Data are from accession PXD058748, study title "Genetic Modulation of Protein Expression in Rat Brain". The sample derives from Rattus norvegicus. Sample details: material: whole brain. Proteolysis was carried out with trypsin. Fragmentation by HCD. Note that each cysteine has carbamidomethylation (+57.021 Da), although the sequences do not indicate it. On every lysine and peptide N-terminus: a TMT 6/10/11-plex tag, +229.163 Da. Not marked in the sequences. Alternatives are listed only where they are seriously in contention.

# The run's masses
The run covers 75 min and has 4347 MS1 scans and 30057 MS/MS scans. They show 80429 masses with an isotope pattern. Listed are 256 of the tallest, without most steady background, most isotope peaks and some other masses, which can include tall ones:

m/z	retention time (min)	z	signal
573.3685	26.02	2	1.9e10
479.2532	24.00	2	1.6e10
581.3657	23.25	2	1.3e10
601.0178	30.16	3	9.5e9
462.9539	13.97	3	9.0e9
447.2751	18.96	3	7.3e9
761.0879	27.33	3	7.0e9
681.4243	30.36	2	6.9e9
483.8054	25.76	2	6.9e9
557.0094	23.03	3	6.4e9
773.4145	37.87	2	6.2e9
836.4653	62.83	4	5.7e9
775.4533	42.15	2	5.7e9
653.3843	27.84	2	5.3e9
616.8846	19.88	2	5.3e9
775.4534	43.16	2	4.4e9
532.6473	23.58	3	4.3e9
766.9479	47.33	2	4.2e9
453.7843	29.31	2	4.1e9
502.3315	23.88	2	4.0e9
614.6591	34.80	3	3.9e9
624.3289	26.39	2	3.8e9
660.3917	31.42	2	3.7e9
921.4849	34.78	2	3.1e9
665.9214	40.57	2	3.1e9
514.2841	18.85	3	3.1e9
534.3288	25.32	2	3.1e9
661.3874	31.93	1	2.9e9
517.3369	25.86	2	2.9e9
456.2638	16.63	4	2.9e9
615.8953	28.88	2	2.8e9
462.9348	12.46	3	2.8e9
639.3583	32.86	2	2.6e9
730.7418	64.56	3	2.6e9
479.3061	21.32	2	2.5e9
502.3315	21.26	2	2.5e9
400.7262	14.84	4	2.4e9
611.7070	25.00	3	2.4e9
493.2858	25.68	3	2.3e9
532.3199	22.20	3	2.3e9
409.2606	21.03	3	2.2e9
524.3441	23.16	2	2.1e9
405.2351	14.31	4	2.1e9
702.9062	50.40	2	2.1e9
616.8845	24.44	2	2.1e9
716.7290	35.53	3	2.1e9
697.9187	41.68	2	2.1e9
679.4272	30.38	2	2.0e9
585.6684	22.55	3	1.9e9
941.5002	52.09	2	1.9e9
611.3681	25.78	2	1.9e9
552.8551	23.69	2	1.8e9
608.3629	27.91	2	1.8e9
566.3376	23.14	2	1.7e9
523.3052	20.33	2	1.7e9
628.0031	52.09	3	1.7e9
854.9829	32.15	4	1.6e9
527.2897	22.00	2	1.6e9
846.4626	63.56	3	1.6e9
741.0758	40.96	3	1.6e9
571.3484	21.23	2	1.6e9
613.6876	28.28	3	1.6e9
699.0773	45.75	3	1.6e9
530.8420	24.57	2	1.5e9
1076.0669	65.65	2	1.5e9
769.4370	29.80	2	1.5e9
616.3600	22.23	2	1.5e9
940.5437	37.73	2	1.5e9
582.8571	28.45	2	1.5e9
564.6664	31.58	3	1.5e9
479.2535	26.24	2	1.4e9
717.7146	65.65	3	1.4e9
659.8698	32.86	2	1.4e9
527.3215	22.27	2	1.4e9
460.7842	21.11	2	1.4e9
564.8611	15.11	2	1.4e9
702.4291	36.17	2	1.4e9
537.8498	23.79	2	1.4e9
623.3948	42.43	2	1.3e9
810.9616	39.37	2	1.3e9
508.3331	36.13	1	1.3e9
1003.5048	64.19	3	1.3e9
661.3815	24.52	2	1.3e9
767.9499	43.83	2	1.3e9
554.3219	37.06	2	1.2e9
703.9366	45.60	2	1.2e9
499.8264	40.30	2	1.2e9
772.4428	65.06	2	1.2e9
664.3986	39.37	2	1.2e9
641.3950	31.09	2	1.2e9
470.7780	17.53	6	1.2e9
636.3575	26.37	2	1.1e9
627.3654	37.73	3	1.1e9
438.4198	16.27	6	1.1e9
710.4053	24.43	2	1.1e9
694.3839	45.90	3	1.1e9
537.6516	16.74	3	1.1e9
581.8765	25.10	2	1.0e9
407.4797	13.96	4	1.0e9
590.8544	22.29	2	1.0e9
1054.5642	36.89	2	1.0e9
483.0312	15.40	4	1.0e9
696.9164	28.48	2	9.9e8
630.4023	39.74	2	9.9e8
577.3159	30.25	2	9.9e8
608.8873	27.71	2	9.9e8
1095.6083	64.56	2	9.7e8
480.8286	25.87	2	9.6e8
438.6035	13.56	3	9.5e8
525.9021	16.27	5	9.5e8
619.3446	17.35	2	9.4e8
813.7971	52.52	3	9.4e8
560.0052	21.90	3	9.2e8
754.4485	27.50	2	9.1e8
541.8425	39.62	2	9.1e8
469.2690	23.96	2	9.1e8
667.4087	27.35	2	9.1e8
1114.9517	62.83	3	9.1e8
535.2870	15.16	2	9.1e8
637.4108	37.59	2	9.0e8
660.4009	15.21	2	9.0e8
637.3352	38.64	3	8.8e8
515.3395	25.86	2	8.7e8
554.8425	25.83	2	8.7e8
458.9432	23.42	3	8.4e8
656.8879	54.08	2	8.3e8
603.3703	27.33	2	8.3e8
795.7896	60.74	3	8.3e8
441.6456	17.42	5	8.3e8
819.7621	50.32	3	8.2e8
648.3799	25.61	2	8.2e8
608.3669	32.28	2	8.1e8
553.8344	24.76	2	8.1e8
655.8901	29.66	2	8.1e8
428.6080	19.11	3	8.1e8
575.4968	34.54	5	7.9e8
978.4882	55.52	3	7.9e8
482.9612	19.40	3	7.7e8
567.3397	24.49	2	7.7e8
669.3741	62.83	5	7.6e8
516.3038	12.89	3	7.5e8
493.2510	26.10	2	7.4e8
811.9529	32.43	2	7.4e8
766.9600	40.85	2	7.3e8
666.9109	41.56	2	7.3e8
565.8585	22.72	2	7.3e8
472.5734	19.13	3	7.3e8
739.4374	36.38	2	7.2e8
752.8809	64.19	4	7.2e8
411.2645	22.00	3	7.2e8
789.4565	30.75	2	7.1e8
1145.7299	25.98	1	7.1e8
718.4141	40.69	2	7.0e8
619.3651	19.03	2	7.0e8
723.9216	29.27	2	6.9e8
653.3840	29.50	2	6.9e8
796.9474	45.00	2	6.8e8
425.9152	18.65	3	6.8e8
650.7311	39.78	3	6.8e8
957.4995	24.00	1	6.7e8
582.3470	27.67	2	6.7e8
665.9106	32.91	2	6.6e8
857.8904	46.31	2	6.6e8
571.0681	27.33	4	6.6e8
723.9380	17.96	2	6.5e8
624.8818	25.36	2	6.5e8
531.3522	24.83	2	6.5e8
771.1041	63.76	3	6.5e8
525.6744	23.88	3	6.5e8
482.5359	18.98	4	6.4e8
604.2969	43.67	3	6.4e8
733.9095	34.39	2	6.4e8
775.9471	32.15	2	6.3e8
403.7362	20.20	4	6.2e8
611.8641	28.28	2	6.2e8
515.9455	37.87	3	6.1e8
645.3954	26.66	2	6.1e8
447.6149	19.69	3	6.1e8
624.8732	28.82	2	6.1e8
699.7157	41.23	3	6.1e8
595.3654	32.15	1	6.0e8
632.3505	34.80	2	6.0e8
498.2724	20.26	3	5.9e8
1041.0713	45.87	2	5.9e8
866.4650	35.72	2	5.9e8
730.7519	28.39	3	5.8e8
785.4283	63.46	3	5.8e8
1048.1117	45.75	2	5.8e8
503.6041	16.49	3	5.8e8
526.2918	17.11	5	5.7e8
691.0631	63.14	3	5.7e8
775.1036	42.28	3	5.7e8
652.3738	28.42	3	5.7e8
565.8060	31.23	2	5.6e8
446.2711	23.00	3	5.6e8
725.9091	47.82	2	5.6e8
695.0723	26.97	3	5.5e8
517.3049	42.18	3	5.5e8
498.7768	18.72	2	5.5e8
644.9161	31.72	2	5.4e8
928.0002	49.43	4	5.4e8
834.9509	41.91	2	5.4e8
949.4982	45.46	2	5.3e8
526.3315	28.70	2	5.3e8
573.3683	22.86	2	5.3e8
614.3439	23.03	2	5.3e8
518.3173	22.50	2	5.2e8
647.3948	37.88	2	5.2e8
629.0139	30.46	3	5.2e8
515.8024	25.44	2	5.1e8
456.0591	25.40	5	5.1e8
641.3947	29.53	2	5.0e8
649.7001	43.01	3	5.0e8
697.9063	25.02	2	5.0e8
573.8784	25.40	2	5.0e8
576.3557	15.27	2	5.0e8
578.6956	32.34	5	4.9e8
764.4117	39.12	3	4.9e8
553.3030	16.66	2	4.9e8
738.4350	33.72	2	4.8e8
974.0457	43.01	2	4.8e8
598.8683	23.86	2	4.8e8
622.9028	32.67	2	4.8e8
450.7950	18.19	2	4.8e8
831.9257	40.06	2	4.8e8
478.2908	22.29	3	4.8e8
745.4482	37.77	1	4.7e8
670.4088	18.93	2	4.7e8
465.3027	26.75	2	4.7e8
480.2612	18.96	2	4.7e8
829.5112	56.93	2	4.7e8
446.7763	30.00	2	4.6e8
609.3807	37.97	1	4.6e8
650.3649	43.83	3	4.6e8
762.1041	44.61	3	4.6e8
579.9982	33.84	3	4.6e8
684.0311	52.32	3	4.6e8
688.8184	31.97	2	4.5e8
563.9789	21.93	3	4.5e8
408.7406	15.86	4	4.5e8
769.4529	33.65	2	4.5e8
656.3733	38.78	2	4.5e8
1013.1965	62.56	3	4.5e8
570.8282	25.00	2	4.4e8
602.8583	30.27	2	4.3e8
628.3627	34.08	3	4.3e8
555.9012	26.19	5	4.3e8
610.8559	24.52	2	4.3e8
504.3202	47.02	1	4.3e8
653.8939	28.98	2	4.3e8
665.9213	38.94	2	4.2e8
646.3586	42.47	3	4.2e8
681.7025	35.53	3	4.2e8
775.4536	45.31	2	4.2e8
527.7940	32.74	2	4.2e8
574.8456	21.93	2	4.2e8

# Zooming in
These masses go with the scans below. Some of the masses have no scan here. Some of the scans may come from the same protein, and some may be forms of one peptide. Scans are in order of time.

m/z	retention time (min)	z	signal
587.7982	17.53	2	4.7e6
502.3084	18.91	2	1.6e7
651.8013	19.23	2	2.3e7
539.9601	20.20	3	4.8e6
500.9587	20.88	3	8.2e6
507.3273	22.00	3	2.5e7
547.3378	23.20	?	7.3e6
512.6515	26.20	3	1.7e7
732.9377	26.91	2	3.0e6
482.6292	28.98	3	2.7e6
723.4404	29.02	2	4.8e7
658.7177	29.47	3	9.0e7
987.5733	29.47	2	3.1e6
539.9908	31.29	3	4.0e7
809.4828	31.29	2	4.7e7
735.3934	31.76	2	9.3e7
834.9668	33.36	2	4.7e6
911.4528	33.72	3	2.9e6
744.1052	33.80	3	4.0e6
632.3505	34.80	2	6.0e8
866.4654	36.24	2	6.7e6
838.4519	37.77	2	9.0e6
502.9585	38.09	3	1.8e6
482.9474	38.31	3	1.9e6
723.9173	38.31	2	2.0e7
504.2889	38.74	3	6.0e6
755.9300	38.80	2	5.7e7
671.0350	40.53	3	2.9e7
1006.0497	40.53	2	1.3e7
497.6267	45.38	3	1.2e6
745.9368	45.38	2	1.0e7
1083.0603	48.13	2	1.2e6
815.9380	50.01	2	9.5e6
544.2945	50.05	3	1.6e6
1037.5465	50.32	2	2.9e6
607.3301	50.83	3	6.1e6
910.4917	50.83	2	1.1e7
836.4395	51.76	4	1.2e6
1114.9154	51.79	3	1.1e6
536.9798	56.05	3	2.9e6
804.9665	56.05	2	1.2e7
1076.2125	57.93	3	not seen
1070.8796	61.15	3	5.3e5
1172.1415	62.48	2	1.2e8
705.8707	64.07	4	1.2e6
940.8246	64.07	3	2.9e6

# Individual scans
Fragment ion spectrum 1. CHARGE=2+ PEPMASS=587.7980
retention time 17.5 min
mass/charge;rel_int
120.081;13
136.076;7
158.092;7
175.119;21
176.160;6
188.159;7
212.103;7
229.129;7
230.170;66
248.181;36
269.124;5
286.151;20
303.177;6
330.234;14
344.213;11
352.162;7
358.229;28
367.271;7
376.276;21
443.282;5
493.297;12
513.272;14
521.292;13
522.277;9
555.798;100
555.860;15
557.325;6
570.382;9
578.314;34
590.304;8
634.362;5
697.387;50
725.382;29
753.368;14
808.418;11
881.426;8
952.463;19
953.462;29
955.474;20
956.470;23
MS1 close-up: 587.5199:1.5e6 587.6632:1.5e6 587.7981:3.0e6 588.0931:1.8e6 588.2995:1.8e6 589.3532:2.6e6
Annotation: 175.119 = y1; 303.177 = y2; 358.229 = b1; 521.292 = b2; 578.314 = b3; 725.382 = b4; 158.092 = y1-NH3; 286.151 = y2-NH3; 590.304 = y5-CH4SO; 753.368 = y6-CH4SO; 808.418 = b5-CH4SO; 330.234 = a1; 493.297 = a2; 697.387 = a4; 555.798 = precursor-CH4SO(2+); 120.081 = imm(F); 136.076 = imm(Y); 230.170 = intact tag
Match: QYGFM(ox)QR
Confidence in the match: high, 99%
Other possibilities: -

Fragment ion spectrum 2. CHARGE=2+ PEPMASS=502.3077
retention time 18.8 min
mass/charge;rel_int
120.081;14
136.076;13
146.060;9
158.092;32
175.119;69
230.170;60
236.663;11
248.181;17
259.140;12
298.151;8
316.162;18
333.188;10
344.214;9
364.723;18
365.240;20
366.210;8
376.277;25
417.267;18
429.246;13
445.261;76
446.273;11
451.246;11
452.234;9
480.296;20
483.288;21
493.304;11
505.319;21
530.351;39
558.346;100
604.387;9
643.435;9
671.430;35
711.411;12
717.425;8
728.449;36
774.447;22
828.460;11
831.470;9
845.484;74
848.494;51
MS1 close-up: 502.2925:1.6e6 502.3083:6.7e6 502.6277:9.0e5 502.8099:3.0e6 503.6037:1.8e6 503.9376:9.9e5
Annotation: 175.119 = y1; 333.188 = y3; 446.273 = y4; 717.425 = y7; 344.214 = b2; 445.261 = b3; 558.346 = b4; 671.430 = b5; 728.449 = b6; 158.092 = y1-NH3; 259.140 = y2-NH3; 316.162 = y3-NH3; 429.246 = y4-NH3; 417.267 = a3; 530.351 = a4; 643.435 = a5; 493.304 = precursor-H2O(2+); 230.170 = intact tag
Match: GGTILGTR
Confidence in the match: high, 99%
Other possibilities: -

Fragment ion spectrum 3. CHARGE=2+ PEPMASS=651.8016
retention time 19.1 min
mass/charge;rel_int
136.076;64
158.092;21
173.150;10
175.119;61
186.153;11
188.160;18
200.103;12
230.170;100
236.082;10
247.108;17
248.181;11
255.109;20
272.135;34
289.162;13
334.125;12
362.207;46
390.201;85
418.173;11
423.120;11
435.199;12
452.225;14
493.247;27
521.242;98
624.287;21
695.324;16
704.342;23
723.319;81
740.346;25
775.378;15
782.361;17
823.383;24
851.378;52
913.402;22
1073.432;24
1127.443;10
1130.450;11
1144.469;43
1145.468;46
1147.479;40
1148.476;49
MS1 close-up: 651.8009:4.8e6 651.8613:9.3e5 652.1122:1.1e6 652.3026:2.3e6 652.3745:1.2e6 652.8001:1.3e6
Annotation: 175.119 = y1; 289.162 = y2; 452.225 = y3; 782.361 = y6; 913.402 = y7; 390.201 = b1; 521.242 = b2; 723.319 = b4; 851.378 = b5; 158.092 = y1-NH3; 272.135 = y2-NH3; 435.199 = y3-NH3; 362.207 = a1; 493.247 = a2; 624.287 = a3; 695.324 = a4; 823.383 = a5; 200.103 = internal AQ; 334.125 = internal MMA; 136.076 = imm(Y); 230.170 = intact tag
Match: CMMAQYNR
Confidence in the match: high, 99%
Other possibilities: -

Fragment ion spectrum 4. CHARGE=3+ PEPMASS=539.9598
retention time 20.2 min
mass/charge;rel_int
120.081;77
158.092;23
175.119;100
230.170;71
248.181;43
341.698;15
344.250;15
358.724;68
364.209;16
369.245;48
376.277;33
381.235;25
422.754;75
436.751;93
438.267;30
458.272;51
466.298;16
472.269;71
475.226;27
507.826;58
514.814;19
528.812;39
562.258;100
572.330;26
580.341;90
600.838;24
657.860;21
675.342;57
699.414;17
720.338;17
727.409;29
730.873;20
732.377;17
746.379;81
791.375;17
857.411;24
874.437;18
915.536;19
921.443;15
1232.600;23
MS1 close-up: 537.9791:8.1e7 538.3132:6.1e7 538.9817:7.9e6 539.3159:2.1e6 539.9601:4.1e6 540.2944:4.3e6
Annotation: 175.119 = y1; 475.226 = y4; 562.258 = y5; 675.342 = y6; 746.379 = y7; 874.437 = y8; 1232.600 = y11; 436.751 = b5(2+); 472.269 = b6(2+); 528.812 = b7(2+); 572.330 = b8(2+); 600.838 = b9(2+); 657.860 = b10(2+); 158.092 = y1-NH3; 857.411 = y8-NH3; 466.298 = b2-NH3; 580.341 = b3-NH3; 727.409 = b4-NH3; 364.209 = b4-NH3(2+); 120.081 = imm(F); 230.170 = intact tag
Match: RPNFQALSGNER
Confidence in the match: high, 99%
Other possibilities: -

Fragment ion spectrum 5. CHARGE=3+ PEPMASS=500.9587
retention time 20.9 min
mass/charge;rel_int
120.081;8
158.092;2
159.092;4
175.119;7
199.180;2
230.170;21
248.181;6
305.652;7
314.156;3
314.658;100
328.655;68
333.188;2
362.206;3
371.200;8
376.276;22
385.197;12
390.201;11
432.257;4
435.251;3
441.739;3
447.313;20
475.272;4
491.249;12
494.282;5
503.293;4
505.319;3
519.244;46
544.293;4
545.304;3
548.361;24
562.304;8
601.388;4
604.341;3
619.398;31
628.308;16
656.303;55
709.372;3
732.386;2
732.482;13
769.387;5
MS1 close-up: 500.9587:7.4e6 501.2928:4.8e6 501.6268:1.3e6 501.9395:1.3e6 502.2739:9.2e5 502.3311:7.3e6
Annotation: 376.276 = y1; 447.313 = y2; 548.361 = y3; 619.398 = y4; 732.482 = y5; 390.201 = b1; 519.244 = b2; 656.303 = b3; 328.655 = b3(2+); 769.387 = b4; 385.197 = b4(2+); 441.739 = b5(2+); 601.388 = y4-H2O; 362.206 = a1; 491.249 = a2; 628.308 = a3; 230.170 = intact tag
Match: CEHLLATAK
Confidence in the match: high, 99%
Other possibilities: -

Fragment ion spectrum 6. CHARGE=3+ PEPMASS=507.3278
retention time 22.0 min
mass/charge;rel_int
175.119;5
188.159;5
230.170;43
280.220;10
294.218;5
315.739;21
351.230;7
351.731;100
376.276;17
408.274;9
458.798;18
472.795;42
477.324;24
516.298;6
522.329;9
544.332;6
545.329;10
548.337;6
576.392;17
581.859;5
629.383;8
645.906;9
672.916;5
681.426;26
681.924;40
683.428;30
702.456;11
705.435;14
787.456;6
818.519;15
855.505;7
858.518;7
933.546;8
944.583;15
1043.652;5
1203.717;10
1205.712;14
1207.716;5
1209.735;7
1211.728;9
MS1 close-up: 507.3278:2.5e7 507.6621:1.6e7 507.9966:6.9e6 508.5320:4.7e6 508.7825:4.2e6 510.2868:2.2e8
Annotation: 376.276 = y1; 477.324 = y2; 576.392 = y3; 705.435 = y4; 818.519 = y5; 933.546 = y6; 294.218 = b1(2+); 702.456 = b2; 351.731 = b2(2+); 408.274 = b3(2+); 944.583 = b4; 472.795 = b4(2+); 1043.652 = b5; 522.329 = b5(2+); 230.170 = intact tag
Match: KDIEVTK
Confidence in the match: high, 99%
Other possibilities: -

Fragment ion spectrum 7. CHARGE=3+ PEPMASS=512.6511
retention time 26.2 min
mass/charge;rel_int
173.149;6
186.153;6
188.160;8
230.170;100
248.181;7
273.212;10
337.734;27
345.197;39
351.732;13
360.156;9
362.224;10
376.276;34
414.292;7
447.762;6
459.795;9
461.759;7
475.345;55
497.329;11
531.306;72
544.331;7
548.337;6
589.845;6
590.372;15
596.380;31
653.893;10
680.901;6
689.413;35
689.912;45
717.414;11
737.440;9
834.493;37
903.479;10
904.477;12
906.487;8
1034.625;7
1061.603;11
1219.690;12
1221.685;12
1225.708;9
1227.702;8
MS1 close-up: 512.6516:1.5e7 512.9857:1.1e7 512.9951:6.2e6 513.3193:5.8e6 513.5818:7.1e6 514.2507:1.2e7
Annotation: 376.276 = y1; 475.345 = y2; 590.372 = y3; 737.440 = y4; 834.493 = y5; 596.380 = y6(2+); 345.197 = b1; 351.732 = b2(2+); 1061.603 = b5; 531.306 = b5(2+); 360.156 = internal PFD; 717.414 = internal KPFD; 230.170 = intact tag
Match: DKPFDVK
Confidence in the match: high, 99%
Other possibilities: -

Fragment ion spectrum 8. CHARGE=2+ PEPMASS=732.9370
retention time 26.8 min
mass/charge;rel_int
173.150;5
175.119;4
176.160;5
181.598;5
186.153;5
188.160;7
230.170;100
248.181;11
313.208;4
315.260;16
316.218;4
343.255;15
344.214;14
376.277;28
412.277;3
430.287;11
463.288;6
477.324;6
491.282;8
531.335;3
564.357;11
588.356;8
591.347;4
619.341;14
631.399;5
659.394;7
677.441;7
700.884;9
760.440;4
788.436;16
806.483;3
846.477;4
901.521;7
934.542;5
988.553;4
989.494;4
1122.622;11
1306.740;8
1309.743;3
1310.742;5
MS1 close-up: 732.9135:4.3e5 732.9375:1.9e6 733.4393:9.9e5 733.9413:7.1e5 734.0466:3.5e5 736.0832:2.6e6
Annotation: 376.277 = y1; 477.324 = y2; 564.357 = y3; 677.441 = y4; 806.483 = y5; 934.542 = y7; 1122.622 = y9; 343.255 = b1; 430.287 = b2; 531.335 = b3; 588.356 = b4; 659.394 = b5; 788.436 = b6; 901.521 = b7; 988.553 = b8; 412.277 = b2-H2O; 315.260 = a1; 631.399 = a5; 760.440 = a6; 230.170 = intact tag
Match: ISTGAELSTK
Confidence in the match: high, 99%
Other possibilities: -

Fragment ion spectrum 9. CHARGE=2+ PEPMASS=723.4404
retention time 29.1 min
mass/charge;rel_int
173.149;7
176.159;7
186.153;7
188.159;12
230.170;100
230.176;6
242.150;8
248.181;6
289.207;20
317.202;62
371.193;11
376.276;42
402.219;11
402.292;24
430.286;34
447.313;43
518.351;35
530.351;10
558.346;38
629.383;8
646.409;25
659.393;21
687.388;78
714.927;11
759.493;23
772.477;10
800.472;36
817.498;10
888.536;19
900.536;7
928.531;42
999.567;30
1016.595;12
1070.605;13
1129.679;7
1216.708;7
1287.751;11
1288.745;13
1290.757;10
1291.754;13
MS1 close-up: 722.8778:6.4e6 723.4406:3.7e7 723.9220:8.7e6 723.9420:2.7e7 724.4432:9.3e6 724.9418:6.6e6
Annotation: 376.276 = y1; 447.313 = y2; 518.351 = y3; 646.409 = y4; 759.493 = y5; 888.536 = y6; 1016.595 = y7; 1129.679 = y8; 317.202 = b1; 430.286 = b2; 558.346 = b3; 687.388 = b4; 800.472 = b5; 928.531 = b6; 999.567 = b7; 1070.605 = b8; 629.383 = y4-NH3; 289.207 = a1; 402.292 = a2; 530.351 = a3; 659.393 = a4; 772.477 = a5; 900.536 = a6; 714.927 = precursor-NH3(2+); 242.150 = internal IQ; 371.193 = internal IQE; 230.170 = intact tag
Match: SIQELQAAK
Confidence in the match: high, 99%
Other possibilities: -

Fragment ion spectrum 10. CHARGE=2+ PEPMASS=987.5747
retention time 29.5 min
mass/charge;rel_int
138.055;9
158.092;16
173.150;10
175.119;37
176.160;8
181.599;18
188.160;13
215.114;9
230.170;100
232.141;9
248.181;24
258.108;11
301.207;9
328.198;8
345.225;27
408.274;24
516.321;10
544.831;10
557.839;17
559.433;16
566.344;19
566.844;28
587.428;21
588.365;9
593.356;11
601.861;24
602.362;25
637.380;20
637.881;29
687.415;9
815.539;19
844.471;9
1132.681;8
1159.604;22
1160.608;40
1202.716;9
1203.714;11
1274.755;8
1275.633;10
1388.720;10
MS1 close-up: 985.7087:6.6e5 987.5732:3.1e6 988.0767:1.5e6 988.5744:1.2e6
Annotation: 175.119 = y1; 232.141 = y2; 345.225 = y3; 1159.604 = y11; 587.428 = b1; 815.539 = b3; 1202.716 = b7; 601.861 = b7(2+); 637.380 = b8(2+); 158.092 = y1-NH3; 215.114 = y2-NH3; 328.198 = y3-NH3; 559.433 = a1; 230.170 = intact tag; 602.362 = b7(2+) M+1; 637.881 = b8(2+) M+1; 1203.714 = b7 M+1
Match: KLDNTTAAVQELGR
Confidence in the match: high, 99%
Other possibilities: -

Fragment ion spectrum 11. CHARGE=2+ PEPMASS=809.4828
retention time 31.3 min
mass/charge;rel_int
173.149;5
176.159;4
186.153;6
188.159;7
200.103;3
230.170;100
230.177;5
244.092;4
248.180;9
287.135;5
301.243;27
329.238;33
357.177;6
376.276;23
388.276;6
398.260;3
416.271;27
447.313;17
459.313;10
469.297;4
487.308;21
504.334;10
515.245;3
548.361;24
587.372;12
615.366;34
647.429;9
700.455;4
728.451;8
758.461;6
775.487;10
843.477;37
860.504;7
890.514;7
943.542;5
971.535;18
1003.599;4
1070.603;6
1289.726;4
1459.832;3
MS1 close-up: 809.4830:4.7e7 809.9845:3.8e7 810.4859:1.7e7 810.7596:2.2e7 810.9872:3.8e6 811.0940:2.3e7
Annotation: 376.276 = y1; 447.313 = y2; 548.361 = y3; 647.429 = y4; 775.487 = y5; 890.514 = y6; 1003.599 = y7; 1289.726 = y10; 329.238 = b1; 416.271 = b2; 487.308 = b3; 615.366 = b4; 728.451 = b5; 843.477 = b6; 971.535 = b7; 1070.603 = b8; 758.461 = y5-NH3; 398.260 = b2-H2O; 469.297 = b3-H2O; 301.243 = a1; 388.276 = a2; 459.313 = a3; 587.372 = a4; 700.455 = a5; 943.542 = a7; 200.103 = internal AQ; 244.092 = internal DQ; 287.135 = internal SAQ; 357.177 = internal QLD; 230.170 = intact tag
Match: VSAQLDQVTAK
Confidence in the match: high, 99%
Other possibilities: -

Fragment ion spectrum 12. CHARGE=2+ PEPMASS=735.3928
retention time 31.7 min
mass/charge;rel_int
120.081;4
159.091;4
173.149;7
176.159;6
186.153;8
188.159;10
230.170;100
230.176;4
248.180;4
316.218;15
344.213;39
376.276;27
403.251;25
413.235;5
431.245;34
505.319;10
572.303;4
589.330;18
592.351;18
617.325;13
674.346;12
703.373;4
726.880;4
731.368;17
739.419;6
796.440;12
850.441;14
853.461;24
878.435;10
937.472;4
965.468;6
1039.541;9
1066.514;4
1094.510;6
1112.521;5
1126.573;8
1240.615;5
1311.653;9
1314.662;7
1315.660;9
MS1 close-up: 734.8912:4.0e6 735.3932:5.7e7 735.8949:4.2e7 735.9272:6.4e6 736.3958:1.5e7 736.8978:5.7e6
Annotation: 376.276 = y1; 505.319 = y2; 592.351 = y3; 739.419 = y4; 796.440 = y5; 853.461 = y6; 1039.541 = y7; 1126.573 = y8; 344.213 = b1; 431.245 = b2; 617.325 = b3; 674.346 = b4; 731.368 = b5; 878.435 = b6; 965.468 = b7; 1094.510 = b8; 413.235 = b2-H2O; 316.218 = a1; 403.251 = a2; 589.330 = a3; 703.373 = a5; 850.441 = a6; 937.472 = a7; 1066.514 = a8; 726.880 = precursor-NH3(2+); 120.081 = imm(F); 159.091 = imm(W); 230.170 = intact tag
Match: NSWGGFSEK
Confidence in the match: high, 99%
Other possibilities: -

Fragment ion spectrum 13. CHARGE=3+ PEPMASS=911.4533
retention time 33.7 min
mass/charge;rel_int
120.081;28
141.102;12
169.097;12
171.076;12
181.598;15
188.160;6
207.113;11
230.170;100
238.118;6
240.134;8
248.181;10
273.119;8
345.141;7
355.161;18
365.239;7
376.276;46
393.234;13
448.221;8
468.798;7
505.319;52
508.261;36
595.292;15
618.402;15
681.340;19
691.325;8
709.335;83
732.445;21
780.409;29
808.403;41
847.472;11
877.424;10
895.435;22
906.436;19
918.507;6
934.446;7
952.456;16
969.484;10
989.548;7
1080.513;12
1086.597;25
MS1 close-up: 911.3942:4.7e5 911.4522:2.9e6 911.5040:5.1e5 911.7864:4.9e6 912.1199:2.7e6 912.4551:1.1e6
Annotation: 376.276 = y1; 505.319 = y2; 618.402 = y3; 732.445 = y4; 847.472 = y5; 918.507 = y6; 989.548 = y7; 1086.597 = y8; 393.234 = b1; 508.261 = b2; 595.292 = b3; 709.335 = b4; 808.403 = b5; 895.435 = b6; 952.456 = b7; 1080.513 = b8; 691.325 = b4-H2O; 877.424 = b6-H2O; 934.446 = b7-H2O; 365.239 = a1; 681.340 = a4; 780.409 = a5; 141.102 = internal PA-CO; 169.097 = internal PA; 240.134 = internal PAA; 273.119 = internal SGQ; 355.161 = internal PAAD; 120.081 = imm(F); 230.170 = intact tag
Match: YDSNVSGQSSFGTSPAADNIEK
Confidence in the match: high, 99%
Other possibilities: -

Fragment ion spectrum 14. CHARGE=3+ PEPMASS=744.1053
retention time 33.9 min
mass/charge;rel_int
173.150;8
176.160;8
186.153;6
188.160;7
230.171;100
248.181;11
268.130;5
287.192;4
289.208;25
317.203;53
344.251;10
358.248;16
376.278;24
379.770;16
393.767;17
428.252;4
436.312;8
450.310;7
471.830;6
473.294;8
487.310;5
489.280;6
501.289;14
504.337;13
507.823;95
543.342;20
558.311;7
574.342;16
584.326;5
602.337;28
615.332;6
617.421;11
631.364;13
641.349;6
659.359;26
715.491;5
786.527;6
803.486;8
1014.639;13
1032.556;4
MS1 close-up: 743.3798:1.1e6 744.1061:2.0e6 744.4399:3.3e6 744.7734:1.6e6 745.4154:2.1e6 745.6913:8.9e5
Annotation: 376.278 = y1; 504.337 = y2; 617.421 = y3; 803.486 = y5; 1032.556 = y7; 715.491 = b3; 358.248 = b3(2+); 786.527 = b4; 393.767 = b4(2+); 450.310 = b5(2+); 1014.639 = b6; 507.823 = b6(2+); 543.342 = b7(2+); 487.310 = y2-NH3; 230.171 = intact tag
Match: KGAAIDALNDGELQK
Confidence in the match: high, 99%
Other possibilities: -

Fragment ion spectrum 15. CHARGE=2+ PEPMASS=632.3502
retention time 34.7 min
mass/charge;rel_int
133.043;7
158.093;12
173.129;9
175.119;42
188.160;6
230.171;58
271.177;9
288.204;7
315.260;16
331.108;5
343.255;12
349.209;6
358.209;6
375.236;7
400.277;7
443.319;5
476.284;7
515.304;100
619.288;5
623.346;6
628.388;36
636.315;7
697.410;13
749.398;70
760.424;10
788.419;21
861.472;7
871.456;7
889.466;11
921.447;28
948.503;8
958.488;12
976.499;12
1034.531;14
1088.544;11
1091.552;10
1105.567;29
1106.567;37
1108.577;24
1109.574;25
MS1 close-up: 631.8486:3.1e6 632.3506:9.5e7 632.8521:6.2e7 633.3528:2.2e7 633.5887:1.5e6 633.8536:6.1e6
Annotation: 175.119 = y1; 288.204 = y2; 375.236 = y3; 476.284 = y4; 636.315 = y5; 749.398 = y6; 921.447 = y8; 343.255 = b1; 400.277 = b2; 515.304 = b3; 628.388 = b4; 788.419 = b5; 889.466 = b6; 976.499 = b7; 158.093 = y1-NH3; 271.177 = y2-NH3; 358.209 = y3-NH3; 619.288 = y5-NH3; 871.456 = b6-H2O; 958.488 = b7-H2O; 315.260 = a1; 760.424 = a5; 861.472 = a6; 948.503 = a7; 623.346 = precursor-H2O(2+); 133.043 = imm(C(cam)); 230.171 = intact tag
Match: LGDICTSLR
Confidence in the match: high, 99%
Other possibilities: -

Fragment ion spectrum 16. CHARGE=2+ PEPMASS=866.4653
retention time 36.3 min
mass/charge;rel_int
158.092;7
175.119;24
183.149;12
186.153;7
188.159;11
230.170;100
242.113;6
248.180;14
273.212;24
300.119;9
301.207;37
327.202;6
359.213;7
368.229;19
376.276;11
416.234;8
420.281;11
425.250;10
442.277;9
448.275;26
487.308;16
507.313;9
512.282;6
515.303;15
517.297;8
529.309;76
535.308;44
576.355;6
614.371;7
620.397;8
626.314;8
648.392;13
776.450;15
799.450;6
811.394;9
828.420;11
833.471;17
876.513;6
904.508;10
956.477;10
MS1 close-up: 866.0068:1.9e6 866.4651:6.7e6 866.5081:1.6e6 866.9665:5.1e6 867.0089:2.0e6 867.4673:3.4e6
Annotation: 175.119 = y1; 442.277 = y4; 529.309 = y5; 828.420 = y8; 956.477 = y10; 301.207 = b1; 448.275 = b2; 535.308 = b3; 648.392 = b4; 776.450 = b5; 833.471 = b6; 904.508 = b7; 158.092 = y1-NH3; 368.229 = y3-NH3; 425.250 = y4-NH3; 512.282 = y5-NH3; 811.394 = y8-NH3; 517.297 = b3-H2O; 273.212 = a1; 420.281 = a2; 507.313 = a3; 620.397 = a4; 876.513 = a7; 242.113 = internal SGP; 300.119 = internal PSD; 230.170 = intact tag
Match: AFSIQGAPSDSGPLR
Confidence in the match: high, 99%
Other possibilities: -

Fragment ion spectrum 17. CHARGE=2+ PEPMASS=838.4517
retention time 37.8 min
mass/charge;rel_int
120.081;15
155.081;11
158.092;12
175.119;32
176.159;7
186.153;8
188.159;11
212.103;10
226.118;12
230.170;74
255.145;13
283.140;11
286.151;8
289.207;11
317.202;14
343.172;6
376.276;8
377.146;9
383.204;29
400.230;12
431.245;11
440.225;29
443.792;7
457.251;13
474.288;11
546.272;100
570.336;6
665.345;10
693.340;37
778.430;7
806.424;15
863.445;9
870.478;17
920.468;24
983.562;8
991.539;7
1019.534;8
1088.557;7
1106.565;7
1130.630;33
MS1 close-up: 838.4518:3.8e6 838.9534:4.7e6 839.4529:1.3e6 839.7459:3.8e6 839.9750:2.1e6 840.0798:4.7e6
Annotation: 175.119 = y1; 400.230 = y4; 457.251 = y5; 570.336 = y6; 870.478 = y10; 983.562 = y11; 1130.630 = y12; 317.202 = b1; 431.245 = b2; 546.272 = b3; 693.340 = b4; 806.424 = b5; 863.445 = b6; 920.468 = b7; 1019.534 = b8; 1106.565 = b9; 158.092 = y1-NH3; 286.151 = y3-NH3; 383.204 = y4-NH3; 440.225 = y5-NH3; 1088.557 = b9-H2O; 289.207 = a1; 665.345 = a4; 778.430 = a5; 991.539 = a8; 155.081 = internal GP; 212.103 = internal GPG; 226.118 = internal PGA; 283.140 = internal GPGA; 377.146 = internal NDF; 120.081 = imm(F); 230.170 = intact tag
Match: SNDFIGGVSLGPGAR
Confidence in the match: high, 99%
Other possibilities: -

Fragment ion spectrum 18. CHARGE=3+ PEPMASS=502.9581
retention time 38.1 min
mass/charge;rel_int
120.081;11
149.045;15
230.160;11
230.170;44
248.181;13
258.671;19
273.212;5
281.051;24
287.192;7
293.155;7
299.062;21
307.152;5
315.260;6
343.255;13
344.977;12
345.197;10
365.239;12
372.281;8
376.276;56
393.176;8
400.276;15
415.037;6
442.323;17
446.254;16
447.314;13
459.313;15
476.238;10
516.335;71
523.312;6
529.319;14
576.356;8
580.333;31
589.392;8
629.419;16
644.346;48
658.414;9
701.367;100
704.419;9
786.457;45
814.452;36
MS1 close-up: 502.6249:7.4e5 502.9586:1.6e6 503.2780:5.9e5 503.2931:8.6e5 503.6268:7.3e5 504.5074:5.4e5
Annotation: 376.276 = y1; 523.312 = y2; 580.333 = y3; 287.192 = b1; 400.276 = b2; 529.319 = b3; 644.346 = b4; 701.367 = b5; 814.452 = b6; 459.313 = y2-CH4SO; 516.335 = y3-CH4SO; 629.419 = y4-CH4SO; 372.281 = a2; 786.457 = a6; 230.170 = intact tag
Match: GLEDGLLGM(ox)K
Confidence in the match: high, 99%
Other possibilities: -

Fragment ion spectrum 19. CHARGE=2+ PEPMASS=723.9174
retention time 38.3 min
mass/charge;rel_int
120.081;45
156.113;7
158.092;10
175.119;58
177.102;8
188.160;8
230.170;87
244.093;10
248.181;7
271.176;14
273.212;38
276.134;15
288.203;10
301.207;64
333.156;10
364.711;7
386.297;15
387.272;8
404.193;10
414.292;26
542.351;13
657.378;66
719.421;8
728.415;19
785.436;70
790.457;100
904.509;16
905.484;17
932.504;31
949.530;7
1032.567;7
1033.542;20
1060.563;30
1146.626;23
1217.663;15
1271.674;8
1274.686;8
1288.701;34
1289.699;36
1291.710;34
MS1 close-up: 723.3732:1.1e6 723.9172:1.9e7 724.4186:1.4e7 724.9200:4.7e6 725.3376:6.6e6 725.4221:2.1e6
Annotation: 175.119 = y1; 288.203 = y2; 387.272 = y3; 719.421 = y6; 790.457 = y7; 905.484 = y8; 1033.542 = y9; 1146.626 = y10; 301.207 = b1; 414.292 = b2; 542.351 = b3; 657.378 = b4; 728.415 = b5; 785.436 = b6; 932.504 = b7; 1060.563 = b8; 158.092 = y1-NH3; 271.176 = y2-NH3; 273.212 = a1; 386.297 = a2; 904.509 = a7; 1032.567 = a8; 244.093 = internal QD; 276.134 = internal FQ; 333.156 = internal GFQ; 404.193 = internal AGFQ; 120.081 = imm(F); 230.170 = intact tag
Match: AIQDAGFQVLR
Confidence in the match: high, 99%
Other possibilities: -

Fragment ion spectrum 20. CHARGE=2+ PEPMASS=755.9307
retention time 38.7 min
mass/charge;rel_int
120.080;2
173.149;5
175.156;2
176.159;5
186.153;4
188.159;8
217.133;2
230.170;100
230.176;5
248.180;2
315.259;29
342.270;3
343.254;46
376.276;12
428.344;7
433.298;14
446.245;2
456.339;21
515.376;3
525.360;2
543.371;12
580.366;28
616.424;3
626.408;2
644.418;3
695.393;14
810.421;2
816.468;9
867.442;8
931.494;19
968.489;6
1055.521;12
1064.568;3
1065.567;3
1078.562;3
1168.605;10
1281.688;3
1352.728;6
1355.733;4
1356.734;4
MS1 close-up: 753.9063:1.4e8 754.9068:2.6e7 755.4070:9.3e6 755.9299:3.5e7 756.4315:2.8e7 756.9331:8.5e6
Annotation: 376.276 = y1; 433.298 = y2; 580.366 = y3; 695.393 = y4; 810.421 = y5; 867.442 = y6; 968.489 = y7; 1055.521 = y8; 1168.605 = y9; 343.254 = b1; 456.339 = b2; 543.371 = b3; 644.418 = b4; 816.468 = b6; 931.494 = b7; 1078.562 = b8; 525.360 = b3-H2O; 626.408 = b4-H2O; 315.259 = a1; 428.344 = a2; 515.376 = a3; 616.424 = a4; 120.080 = imm(F); 230.170 = intact tag
Match: LLSTGDDFGK
Confidence in the match: high, 99%
Other possibilities: -

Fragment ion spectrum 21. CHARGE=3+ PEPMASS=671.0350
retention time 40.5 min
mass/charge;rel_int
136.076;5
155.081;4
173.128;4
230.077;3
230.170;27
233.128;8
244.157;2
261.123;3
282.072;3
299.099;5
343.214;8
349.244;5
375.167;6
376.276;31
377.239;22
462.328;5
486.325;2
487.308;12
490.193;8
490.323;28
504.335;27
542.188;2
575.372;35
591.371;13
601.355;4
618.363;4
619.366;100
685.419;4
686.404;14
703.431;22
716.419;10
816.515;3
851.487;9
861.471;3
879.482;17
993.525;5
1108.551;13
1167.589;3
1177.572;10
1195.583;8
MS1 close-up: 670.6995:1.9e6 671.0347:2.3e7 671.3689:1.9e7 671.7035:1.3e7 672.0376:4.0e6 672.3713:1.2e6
Annotation: 376.276 = y1; 504.335 = y2; 575.372 = y3; 703.431 = y4; 816.515 = y5; 377.239 = b1; 490.323 = b2; 619.366 = b3; 716.419 = b4; 879.482 = b5; 993.525 = b6; 1108.551 = b7; 1195.583 = b8; 486.325 = y2-H2O; 487.308 = y2-NH3; 244.157 = y2-NH3(2+); 685.419 = y4-H2O; 686.404 = y4-NH3; 601.355 = b3-H2O; 861.471 = b5-H2O; 1177.572 = b8-H2O; 349.244 = a1; 462.328 = a2; 591.371 = a3; 851.487 = a5; 1167.589 = a8; 230.077 = internal ND; 233.128 = internal PY-CO; 261.123 = internal PY; 375.167 = internal PYN; 490.193 = internal PYND; 136.076 = imm(Y); 230.170 = intact tag
Match: FLEPYNDSIQAQK
Confidence in the match: high, 99%
Other possibilities: -

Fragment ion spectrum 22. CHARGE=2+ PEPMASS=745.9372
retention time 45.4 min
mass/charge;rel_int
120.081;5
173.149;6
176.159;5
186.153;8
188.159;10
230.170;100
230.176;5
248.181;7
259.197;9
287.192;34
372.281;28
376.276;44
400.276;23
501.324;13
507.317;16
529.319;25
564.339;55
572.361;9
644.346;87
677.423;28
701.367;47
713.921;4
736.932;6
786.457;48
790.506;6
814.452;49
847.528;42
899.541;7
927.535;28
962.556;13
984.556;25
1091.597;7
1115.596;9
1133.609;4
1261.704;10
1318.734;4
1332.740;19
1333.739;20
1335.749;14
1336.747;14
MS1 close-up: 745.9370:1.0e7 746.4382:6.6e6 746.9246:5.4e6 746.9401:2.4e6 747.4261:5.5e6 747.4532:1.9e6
Relative to scan 18, this peptide measures about 15.99 Da lighter. The peaks in common include scan 18's b1, b2, b3, b4, b5, b6 and y1. Shifted by that mass: scan 18's y2 to 507.317, y3 to 564.339.
Annotation: 376.276 = y1; 507.317 = y2; 564.339 = y3; 677.423 = y4; 790.506 = y5; 847.528 = y6; 962.556 = y7; 1091.597 = y8; 287.192 = b1; 400.276 = b2; 529.319 = b3; 644.346 = b4; 701.367 = b5; 814.452 = b6; 927.535 = b7; 984.556 = b8; 1115.596 = b9; 259.197 = a1; 372.281 = a2; 501.324 = a3; 786.457 = a6; 899.541 = a7; 736.932 = precursor-H2O(2+); 230.170 = intact tag
Match: GLEDGLLGMK
Confidence in the match: high, 99%
Other possibilities: -

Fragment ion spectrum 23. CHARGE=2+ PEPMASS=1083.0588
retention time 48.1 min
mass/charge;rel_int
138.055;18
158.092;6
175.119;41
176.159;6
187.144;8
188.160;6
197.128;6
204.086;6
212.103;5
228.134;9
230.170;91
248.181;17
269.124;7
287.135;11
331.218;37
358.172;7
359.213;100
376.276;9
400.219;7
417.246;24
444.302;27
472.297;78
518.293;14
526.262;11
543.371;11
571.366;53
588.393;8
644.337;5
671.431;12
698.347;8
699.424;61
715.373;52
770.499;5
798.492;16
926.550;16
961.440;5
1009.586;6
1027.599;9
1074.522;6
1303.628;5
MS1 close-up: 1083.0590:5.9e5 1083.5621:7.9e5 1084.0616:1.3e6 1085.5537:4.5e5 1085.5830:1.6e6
Annotation: 175.119 = y1; 417.246 = y3; 518.293 = y4; 359.213 = b1; 472.297 = b2; 571.366 = b3; 699.424 = b4; 798.492 = b5; 926.550 = b6; 1027.599 = b7; 158.092 = y1-NH3; 287.135 = y2-NH3; 400.219 = y3-NH3; 961.440 = y8-CH4SO; 1074.522 = y9-CH4SO; 1303.628 = y11-CH4SO; 1009.586 = b7-H2O; 331.218 = a1; 444.302 = a2; 543.371 = a3; 671.431 = a4; 770.499 = a5; 228.134 = internal VQ; 230.170 = intact tag
Match: ELVQVQTLM(ox)DNMTLER
Confidence in the match: medium, 75%
Other possibilities: ELVQVQTLMDNM(ox)TLER (very low, 20%)

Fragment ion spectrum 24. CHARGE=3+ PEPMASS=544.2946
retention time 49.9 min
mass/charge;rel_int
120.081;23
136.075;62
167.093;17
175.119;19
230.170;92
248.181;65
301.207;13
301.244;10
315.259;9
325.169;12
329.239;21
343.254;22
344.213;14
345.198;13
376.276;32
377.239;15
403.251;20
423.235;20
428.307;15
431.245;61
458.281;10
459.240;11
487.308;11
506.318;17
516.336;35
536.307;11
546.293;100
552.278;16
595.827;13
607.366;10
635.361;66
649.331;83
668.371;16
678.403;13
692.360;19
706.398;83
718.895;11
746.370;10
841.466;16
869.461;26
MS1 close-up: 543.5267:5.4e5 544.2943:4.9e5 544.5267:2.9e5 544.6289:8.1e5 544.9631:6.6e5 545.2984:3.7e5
Annotation: 175.119 = y1; 423.235 = y3; 552.278 = y4; 649.331 = y5; 325.169 = y5(2+); 343.254 = b1; 506.318 = b2; 635.361 = b3; 706.398 = b4; 869.461 = b5; 315.259 = a1; 607.366 = a3; 678.403 = a4; 841.466 = a5; 120.081 = imm(F); 136.075 = imm(Y); 230.170 = intact tag
Match: LYEAYLPETFR
Confidence in the match: high, 99%
Other possibilities: -

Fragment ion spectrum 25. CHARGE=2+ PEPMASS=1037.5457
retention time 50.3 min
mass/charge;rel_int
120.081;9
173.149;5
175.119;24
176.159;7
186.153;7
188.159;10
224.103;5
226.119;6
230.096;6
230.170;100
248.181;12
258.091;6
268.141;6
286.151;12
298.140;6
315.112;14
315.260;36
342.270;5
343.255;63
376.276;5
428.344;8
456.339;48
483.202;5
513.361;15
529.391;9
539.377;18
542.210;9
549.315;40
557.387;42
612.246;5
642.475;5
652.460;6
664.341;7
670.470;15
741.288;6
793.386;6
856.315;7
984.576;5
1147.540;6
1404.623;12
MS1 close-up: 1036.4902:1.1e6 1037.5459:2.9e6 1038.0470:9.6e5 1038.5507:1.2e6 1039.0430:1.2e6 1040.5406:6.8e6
Annotation: 175.119 = y1; 549.315 = y4; 664.341 = y5; 793.386 = y6; 1147.540 = y10; 1404.623 = y12; 343.255 = b1; 456.339 = b2; 557.387 = b3; 670.470 = b4; 984.576 = b7; 286.151 = y2-NH3; 539.377 = b3-H2O; 652.460 = b4-H2O; 315.260 = a1; 428.344 = a2; 529.391 = a3; 642.475 = a4; 226.119 = internal GPA; 230.096 = internal PC-CO; 258.091 = internal PC; 298.140 = internal PAE; 315.112 = internal PCG; 483.202 = internal PCGPA; 542.210 = internal PAEED; 612.246 = internal PCGPAE; 120.081 = imm(F); 230.170 = intact tag
Match: LLTLPCGPAEEDFVQR
Confidence in the match: high, 99%
Other possibilities: -

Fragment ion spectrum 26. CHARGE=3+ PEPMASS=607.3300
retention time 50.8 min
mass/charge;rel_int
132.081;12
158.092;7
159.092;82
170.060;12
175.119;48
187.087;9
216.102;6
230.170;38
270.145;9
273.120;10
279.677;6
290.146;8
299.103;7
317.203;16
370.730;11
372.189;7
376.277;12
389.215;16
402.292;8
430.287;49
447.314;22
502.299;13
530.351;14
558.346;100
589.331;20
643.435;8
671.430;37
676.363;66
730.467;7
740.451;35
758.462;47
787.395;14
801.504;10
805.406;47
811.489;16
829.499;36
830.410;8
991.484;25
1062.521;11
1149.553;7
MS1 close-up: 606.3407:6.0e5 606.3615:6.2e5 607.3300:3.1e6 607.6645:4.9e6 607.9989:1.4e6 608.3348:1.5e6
Annotation: 175.119 = y1; 290.146 = y2; 389.215 = y3; 502.299 = y4; 589.331 = y5; 676.363 = y6; 805.406 = y7; 991.484 = y8; 1062.521 = y9; 1149.553 = y10; 317.203 = b1; 430.287 = b2; 558.346 = b3; 671.430 = b4; 758.462 = b5; 829.499 = b6; 158.092 = y1-NH3; 273.120 = y2-NH3; 372.189 = y3-NH3; 787.395 = y7-H2O; 740.451 = b5-H2O; 811.489 = b6-H2O; 402.292 = a2; 530.351 = a3; 643.435 = a4; 730.467 = a5; 801.504 = a6; 159.092 = imm(W); 230.170 = intact tag
Match: SLQLSAWESSIVDR
Confidence in the match: high, 99%
Other possibilities: -

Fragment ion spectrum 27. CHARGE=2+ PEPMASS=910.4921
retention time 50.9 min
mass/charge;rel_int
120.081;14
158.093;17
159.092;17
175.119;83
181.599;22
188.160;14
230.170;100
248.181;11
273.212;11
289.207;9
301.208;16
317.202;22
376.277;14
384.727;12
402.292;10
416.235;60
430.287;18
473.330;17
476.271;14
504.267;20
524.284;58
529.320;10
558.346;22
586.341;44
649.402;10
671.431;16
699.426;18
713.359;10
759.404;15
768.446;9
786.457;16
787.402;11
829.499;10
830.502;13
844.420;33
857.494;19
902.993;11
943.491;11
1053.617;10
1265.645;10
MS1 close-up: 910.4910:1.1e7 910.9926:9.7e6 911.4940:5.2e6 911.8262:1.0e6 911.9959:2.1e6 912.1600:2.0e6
The same neutral mass as scan 26, at another charge and at about the same time. Recurring here: that scan's b1, b2, b3, b4, b6 and y1.
Annotation: 175.119 = y1; 317.202 = b1; 430.287 = b2; 558.346 = b3; 671.431 = b4; 829.499 = b6; 158.093 = y1-NH3; 787.402 = y7-H2O; 289.207 = a1; 402.292 = a2; 159.092 = imm(W); 230.170 = intact tag
Match: SLQLSAWESSIVDR
Confidence in the match: fairly high, 90%
Other possibilities: -

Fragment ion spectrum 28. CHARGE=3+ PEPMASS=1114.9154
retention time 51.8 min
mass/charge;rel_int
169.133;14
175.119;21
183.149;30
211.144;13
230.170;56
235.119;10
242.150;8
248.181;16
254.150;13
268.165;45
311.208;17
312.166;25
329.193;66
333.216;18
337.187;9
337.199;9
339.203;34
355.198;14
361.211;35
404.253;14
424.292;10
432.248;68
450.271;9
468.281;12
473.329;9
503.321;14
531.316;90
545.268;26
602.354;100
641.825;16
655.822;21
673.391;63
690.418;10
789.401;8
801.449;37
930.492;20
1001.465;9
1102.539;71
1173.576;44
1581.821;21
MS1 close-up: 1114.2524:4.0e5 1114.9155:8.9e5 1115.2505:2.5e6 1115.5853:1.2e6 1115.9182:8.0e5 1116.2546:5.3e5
Annotation: 175.119 = y1; 329.193 = y3; 545.268 = y5; 1001.465 = y9; 1581.821 = y15; 361.211 = b1; 432.248 = b2; 531.316 = b3; 602.354 = b4; 673.391 = b5; 801.449 = b6; 930.492 = b7; 1102.539 = b9; 1173.576 = b10; 655.822 = b11(2+); 789.401 = b14(2+); 312.166 = y3-NH3; 333.216 = a1; 404.253 = a2; 503.321 = a3; 183.149 = internal PL-CO; 211.144 = internal PL; 235.119 = internal HP; 242.150 = internal AVA; 254.150 = internal PVG; 268.165 = internal PLG; 339.203 = internal PLGA; 355.198 = internal PVGT; 468.281 = internal PVGTL; 230.170 = intact tag
Match: MAVAAQEGDAHPLGALPVGTLINNVESEPGR
Confidence in the match: high, 99%
Other possibilities: -

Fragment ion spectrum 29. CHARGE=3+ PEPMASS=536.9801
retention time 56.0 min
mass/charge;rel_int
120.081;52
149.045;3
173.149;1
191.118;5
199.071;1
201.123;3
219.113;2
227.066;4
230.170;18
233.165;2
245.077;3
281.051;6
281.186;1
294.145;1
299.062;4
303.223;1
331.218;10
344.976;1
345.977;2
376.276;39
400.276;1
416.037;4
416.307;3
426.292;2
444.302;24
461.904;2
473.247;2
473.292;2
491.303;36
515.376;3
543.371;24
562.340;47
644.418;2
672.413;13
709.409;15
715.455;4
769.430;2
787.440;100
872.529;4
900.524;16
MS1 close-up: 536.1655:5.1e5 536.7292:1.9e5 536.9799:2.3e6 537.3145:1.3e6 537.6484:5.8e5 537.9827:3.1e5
Annotation: 376.276 = y1; 491.303 = y2; 562.340 = y3; 709.409 = y4; 331.218 = b1; 444.302 = b2; 543.371 = b3; 672.413 = b4; 787.440 = b5; 900.524 = b6; 473.292 = y2-H2O; 426.292 = b2-H2O; 769.430 = b5-H2O; 303.223 = a1; 416.307 = a2; 515.376 = a3; 644.418 = a4; 872.529 = a6; 191.118 = internal FA-CO; 219.113 = internal FA; 227.066 = internal ED-H2O; 245.077 = internal ED; 120.081 = imm(F); 230.170 = intact tag
Match: TLVEDLFADK
Confidence in the match: high, 99%
Other possibilities: -

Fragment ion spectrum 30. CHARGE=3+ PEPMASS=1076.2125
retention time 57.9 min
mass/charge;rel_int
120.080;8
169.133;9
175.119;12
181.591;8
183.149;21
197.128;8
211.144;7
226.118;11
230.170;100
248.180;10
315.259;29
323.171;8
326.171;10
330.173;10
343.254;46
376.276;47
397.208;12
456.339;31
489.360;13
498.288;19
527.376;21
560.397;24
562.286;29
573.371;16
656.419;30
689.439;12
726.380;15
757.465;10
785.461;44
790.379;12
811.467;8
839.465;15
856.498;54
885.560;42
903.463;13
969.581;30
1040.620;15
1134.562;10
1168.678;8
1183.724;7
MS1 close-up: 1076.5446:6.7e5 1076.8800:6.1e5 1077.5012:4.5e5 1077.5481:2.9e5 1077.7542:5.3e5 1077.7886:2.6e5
Annotation: 175.119 = y1; 573.371 = y5; 1134.562 = y10; 562.286 = b3; 790.379 = b5; 903.463 = b6; 498.288 = b3-CH4SO; 726.380 = b5-CH4SO; 839.465 = b6-CH4SO; 230.170 = intact tag
Match: M(ox)GQPMLPILPPQLDSNDSETEDATLLR
Confidence in the match: low, 60%
Other possibilities: -

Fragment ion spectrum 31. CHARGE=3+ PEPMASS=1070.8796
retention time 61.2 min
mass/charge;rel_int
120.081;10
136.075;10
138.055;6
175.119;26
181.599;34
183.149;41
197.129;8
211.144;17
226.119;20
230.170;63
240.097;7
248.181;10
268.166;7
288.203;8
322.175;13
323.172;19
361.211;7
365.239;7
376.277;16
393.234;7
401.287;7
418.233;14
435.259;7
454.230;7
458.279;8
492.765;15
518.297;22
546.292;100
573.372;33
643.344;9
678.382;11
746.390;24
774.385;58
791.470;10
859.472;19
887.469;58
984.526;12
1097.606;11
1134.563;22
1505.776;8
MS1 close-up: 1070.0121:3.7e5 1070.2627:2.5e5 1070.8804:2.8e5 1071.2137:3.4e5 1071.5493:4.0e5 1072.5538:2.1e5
Annotation: 175.119 = y1; 288.203 = y2; 401.287 = y3; 573.372 = y5; 1134.563 = y10; 361.211 = b1; 418.233 = b2; 546.292 = b3; 643.344 = b4; 774.385 = b5; 887.469 = b6; 984.526 = b7; 1097.606 = b8; 518.297 = a3; 746.390 = a5; 859.472 = a6; 183.149 = internal LP-CO; 211.144 = internal LP; 226.119 = internal QP; 323.172 = internal PPQ; 454.230 = internal PQLD; 230.170 = intact tag
Match: MGQPMLPILPPQLDSNDSETEDATLLR
Confidence in the match: high, 99%
Other possibilities: -

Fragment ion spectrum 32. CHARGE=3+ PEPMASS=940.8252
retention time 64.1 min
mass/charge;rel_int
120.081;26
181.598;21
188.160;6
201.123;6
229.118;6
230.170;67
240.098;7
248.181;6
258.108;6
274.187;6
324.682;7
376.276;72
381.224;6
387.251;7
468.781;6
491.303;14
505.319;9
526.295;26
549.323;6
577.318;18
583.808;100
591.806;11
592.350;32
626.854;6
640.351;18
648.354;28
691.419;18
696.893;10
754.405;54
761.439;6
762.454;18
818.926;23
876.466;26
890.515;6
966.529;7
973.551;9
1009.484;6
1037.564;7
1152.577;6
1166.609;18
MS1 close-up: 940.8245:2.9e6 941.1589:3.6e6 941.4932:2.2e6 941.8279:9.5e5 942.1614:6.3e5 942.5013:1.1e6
Annotation: 376.276 = y1; 491.303 = y2; 592.350 = y3; 691.419 = y4; 762.454 = y5; 890.515 = y6; 387.251 = b3(2+); 468.781 = b4(2+); 526.295 = b5(2+); 1166.609 = b6; 583.808 = b6(2+); 640.351 = b7(2+); 696.893 = b8(2+); 754.405 = b9(2+); 818.926 = b10(2+); 973.551 = y7-CH4SO; 201.123 = internal VT; 229.118 = internal DL; 120.081 = imm(F); 230.170 = intact tag
Match: GKEYDDLLDEFM(ox)QAVTDK
Confidence in the match: high, 99%
Other possibilities: -

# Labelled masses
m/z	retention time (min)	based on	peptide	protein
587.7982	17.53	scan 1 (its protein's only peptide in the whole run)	QYGFM(ox)QR	Hcn1 (rests on one peptide)
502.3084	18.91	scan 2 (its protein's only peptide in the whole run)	GGTILGTR	Slc4a1ap (rests on one peptide)
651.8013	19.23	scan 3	CMMAQYNR	Stip1
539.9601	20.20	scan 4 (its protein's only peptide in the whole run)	RPNFQALSGNER	Grik5 (rests on one peptide)
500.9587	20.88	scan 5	CEHLLATAK	Fkbp15
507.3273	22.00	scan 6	KDIEVTK	Slc25a12
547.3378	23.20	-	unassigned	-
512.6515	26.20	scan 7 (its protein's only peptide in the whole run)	DKPFDVK	Sema4d (rests on one peptide)
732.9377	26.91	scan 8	ISTGAELSTK	Map7d1
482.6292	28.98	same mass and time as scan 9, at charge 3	SIQELQAAK	Eea1
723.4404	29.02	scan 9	SIQELQAAK	Eea1
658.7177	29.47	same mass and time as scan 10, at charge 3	KLDNTTAAVQELGR	Eea1
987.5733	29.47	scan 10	KLDNTTAAVQELGR	Eea1
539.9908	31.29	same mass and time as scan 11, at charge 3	VSAQLDQVTAK	Eea1
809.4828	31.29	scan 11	VSAQLDQVTAK	Eea1
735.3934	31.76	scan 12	NSWGGFSEK	Atl1
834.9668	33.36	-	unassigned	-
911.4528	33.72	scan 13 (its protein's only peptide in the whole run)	YDSNVSGQSSFGTSPAADNIEK	Ociad1 (rests on one peptide)
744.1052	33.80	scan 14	KGAAIDALNDGELQK	St13
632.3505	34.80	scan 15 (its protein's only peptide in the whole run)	LGDICTSLR	Syt2 (rests on one peptide)
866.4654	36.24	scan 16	AFSIQGAPSDSGPLR	Amph
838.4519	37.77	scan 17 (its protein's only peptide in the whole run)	SNDFIGGVSLGPGAR	Doc2a (rests on one peptide)
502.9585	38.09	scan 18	GLEDGLLGM(ox)K	Fkbp15
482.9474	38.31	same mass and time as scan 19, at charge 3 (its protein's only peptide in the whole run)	AIQDAGFQVLR	Inmt (rests on one peptide)
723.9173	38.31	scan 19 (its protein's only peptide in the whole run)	AIQDAGFQVLR	Inmt (rests on one peptide)
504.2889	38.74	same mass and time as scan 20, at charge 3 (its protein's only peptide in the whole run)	LLSTGDDFGK	Eml1 (rests on one peptide)
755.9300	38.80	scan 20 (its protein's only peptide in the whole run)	LLSTGDDFGK	Eml1 (rests on one peptide)
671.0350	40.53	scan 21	FLEPYNDSIQAQK	Atp1b2
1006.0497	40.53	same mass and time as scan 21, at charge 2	FLEPYNDSIQAQK	Atp1b2
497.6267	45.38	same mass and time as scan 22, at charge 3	GLEDGLLGMK	Fkbp15
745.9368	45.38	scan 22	GLEDGLLGMK	Fkbp15
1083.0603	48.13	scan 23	ELVQVQTLM(ox)DNMTLER (site uncertain)	Eea1
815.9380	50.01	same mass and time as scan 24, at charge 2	LYEAYLPETFR	Smap2
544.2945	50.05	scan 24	LYEAYLPETFR	Smap2
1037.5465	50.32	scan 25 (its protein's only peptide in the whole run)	LLTLPCGPAEEDFVQR	Mrps9 (rests on one peptide)
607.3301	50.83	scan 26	SLQLSAWESSIVDR	Map7d1
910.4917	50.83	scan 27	SLQLSAWESSIVDR	Map7d1
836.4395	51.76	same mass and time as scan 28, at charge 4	MAVAAQEGDAHPLGALPVGTLINNVESEPGR	Mrpl2
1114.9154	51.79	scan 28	MAVAAQEGDAHPLGALPVGTLINNVESEPGR	Mrpl2
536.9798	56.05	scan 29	TLVEDLFADK	Snrnp200
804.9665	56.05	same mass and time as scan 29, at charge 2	TLVEDLFADK	Snrnp200
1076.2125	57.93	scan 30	M(ox)GQPMLPILPPQLDSNDSETEDATLLR (uncertain)	Fkbp15, if the peptide is right
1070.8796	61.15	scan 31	MGQPMLPILPPQLDSNDSETEDATLLR	Fkbp15
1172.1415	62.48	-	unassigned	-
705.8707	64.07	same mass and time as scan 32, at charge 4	GKEYDDLLDEFM(ox)QAVTDK	Me3
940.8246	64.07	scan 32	GKEYDDLLDEFM(ox)QAVTDK	Me3

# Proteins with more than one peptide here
- Scans 5, 18, 22 and 31: 3 peptides of peptidylprolyl isomerase (Fkbp15, A0A8I6A7U0). These scans cover residues 240-249, 371-397 and 809-817 of its 1215 residues. Scan 30 may belong here too.
- Scans 8, 26 and 27: 2 peptides of MAP7 domain-containing protein 1 (Map7d1, A0A8I5ZM56). These scans cover residues 288-301 and 453-462 of its 849 residues.
- Scans 9, 10, 11 and 23: 4 peptides of Early endosome antigen 1 (Eea1, A0A8I6AIN6). These scans cover residues 376-391, 833-843, 1223-1231 and 1466-1479 of its 1558 residues.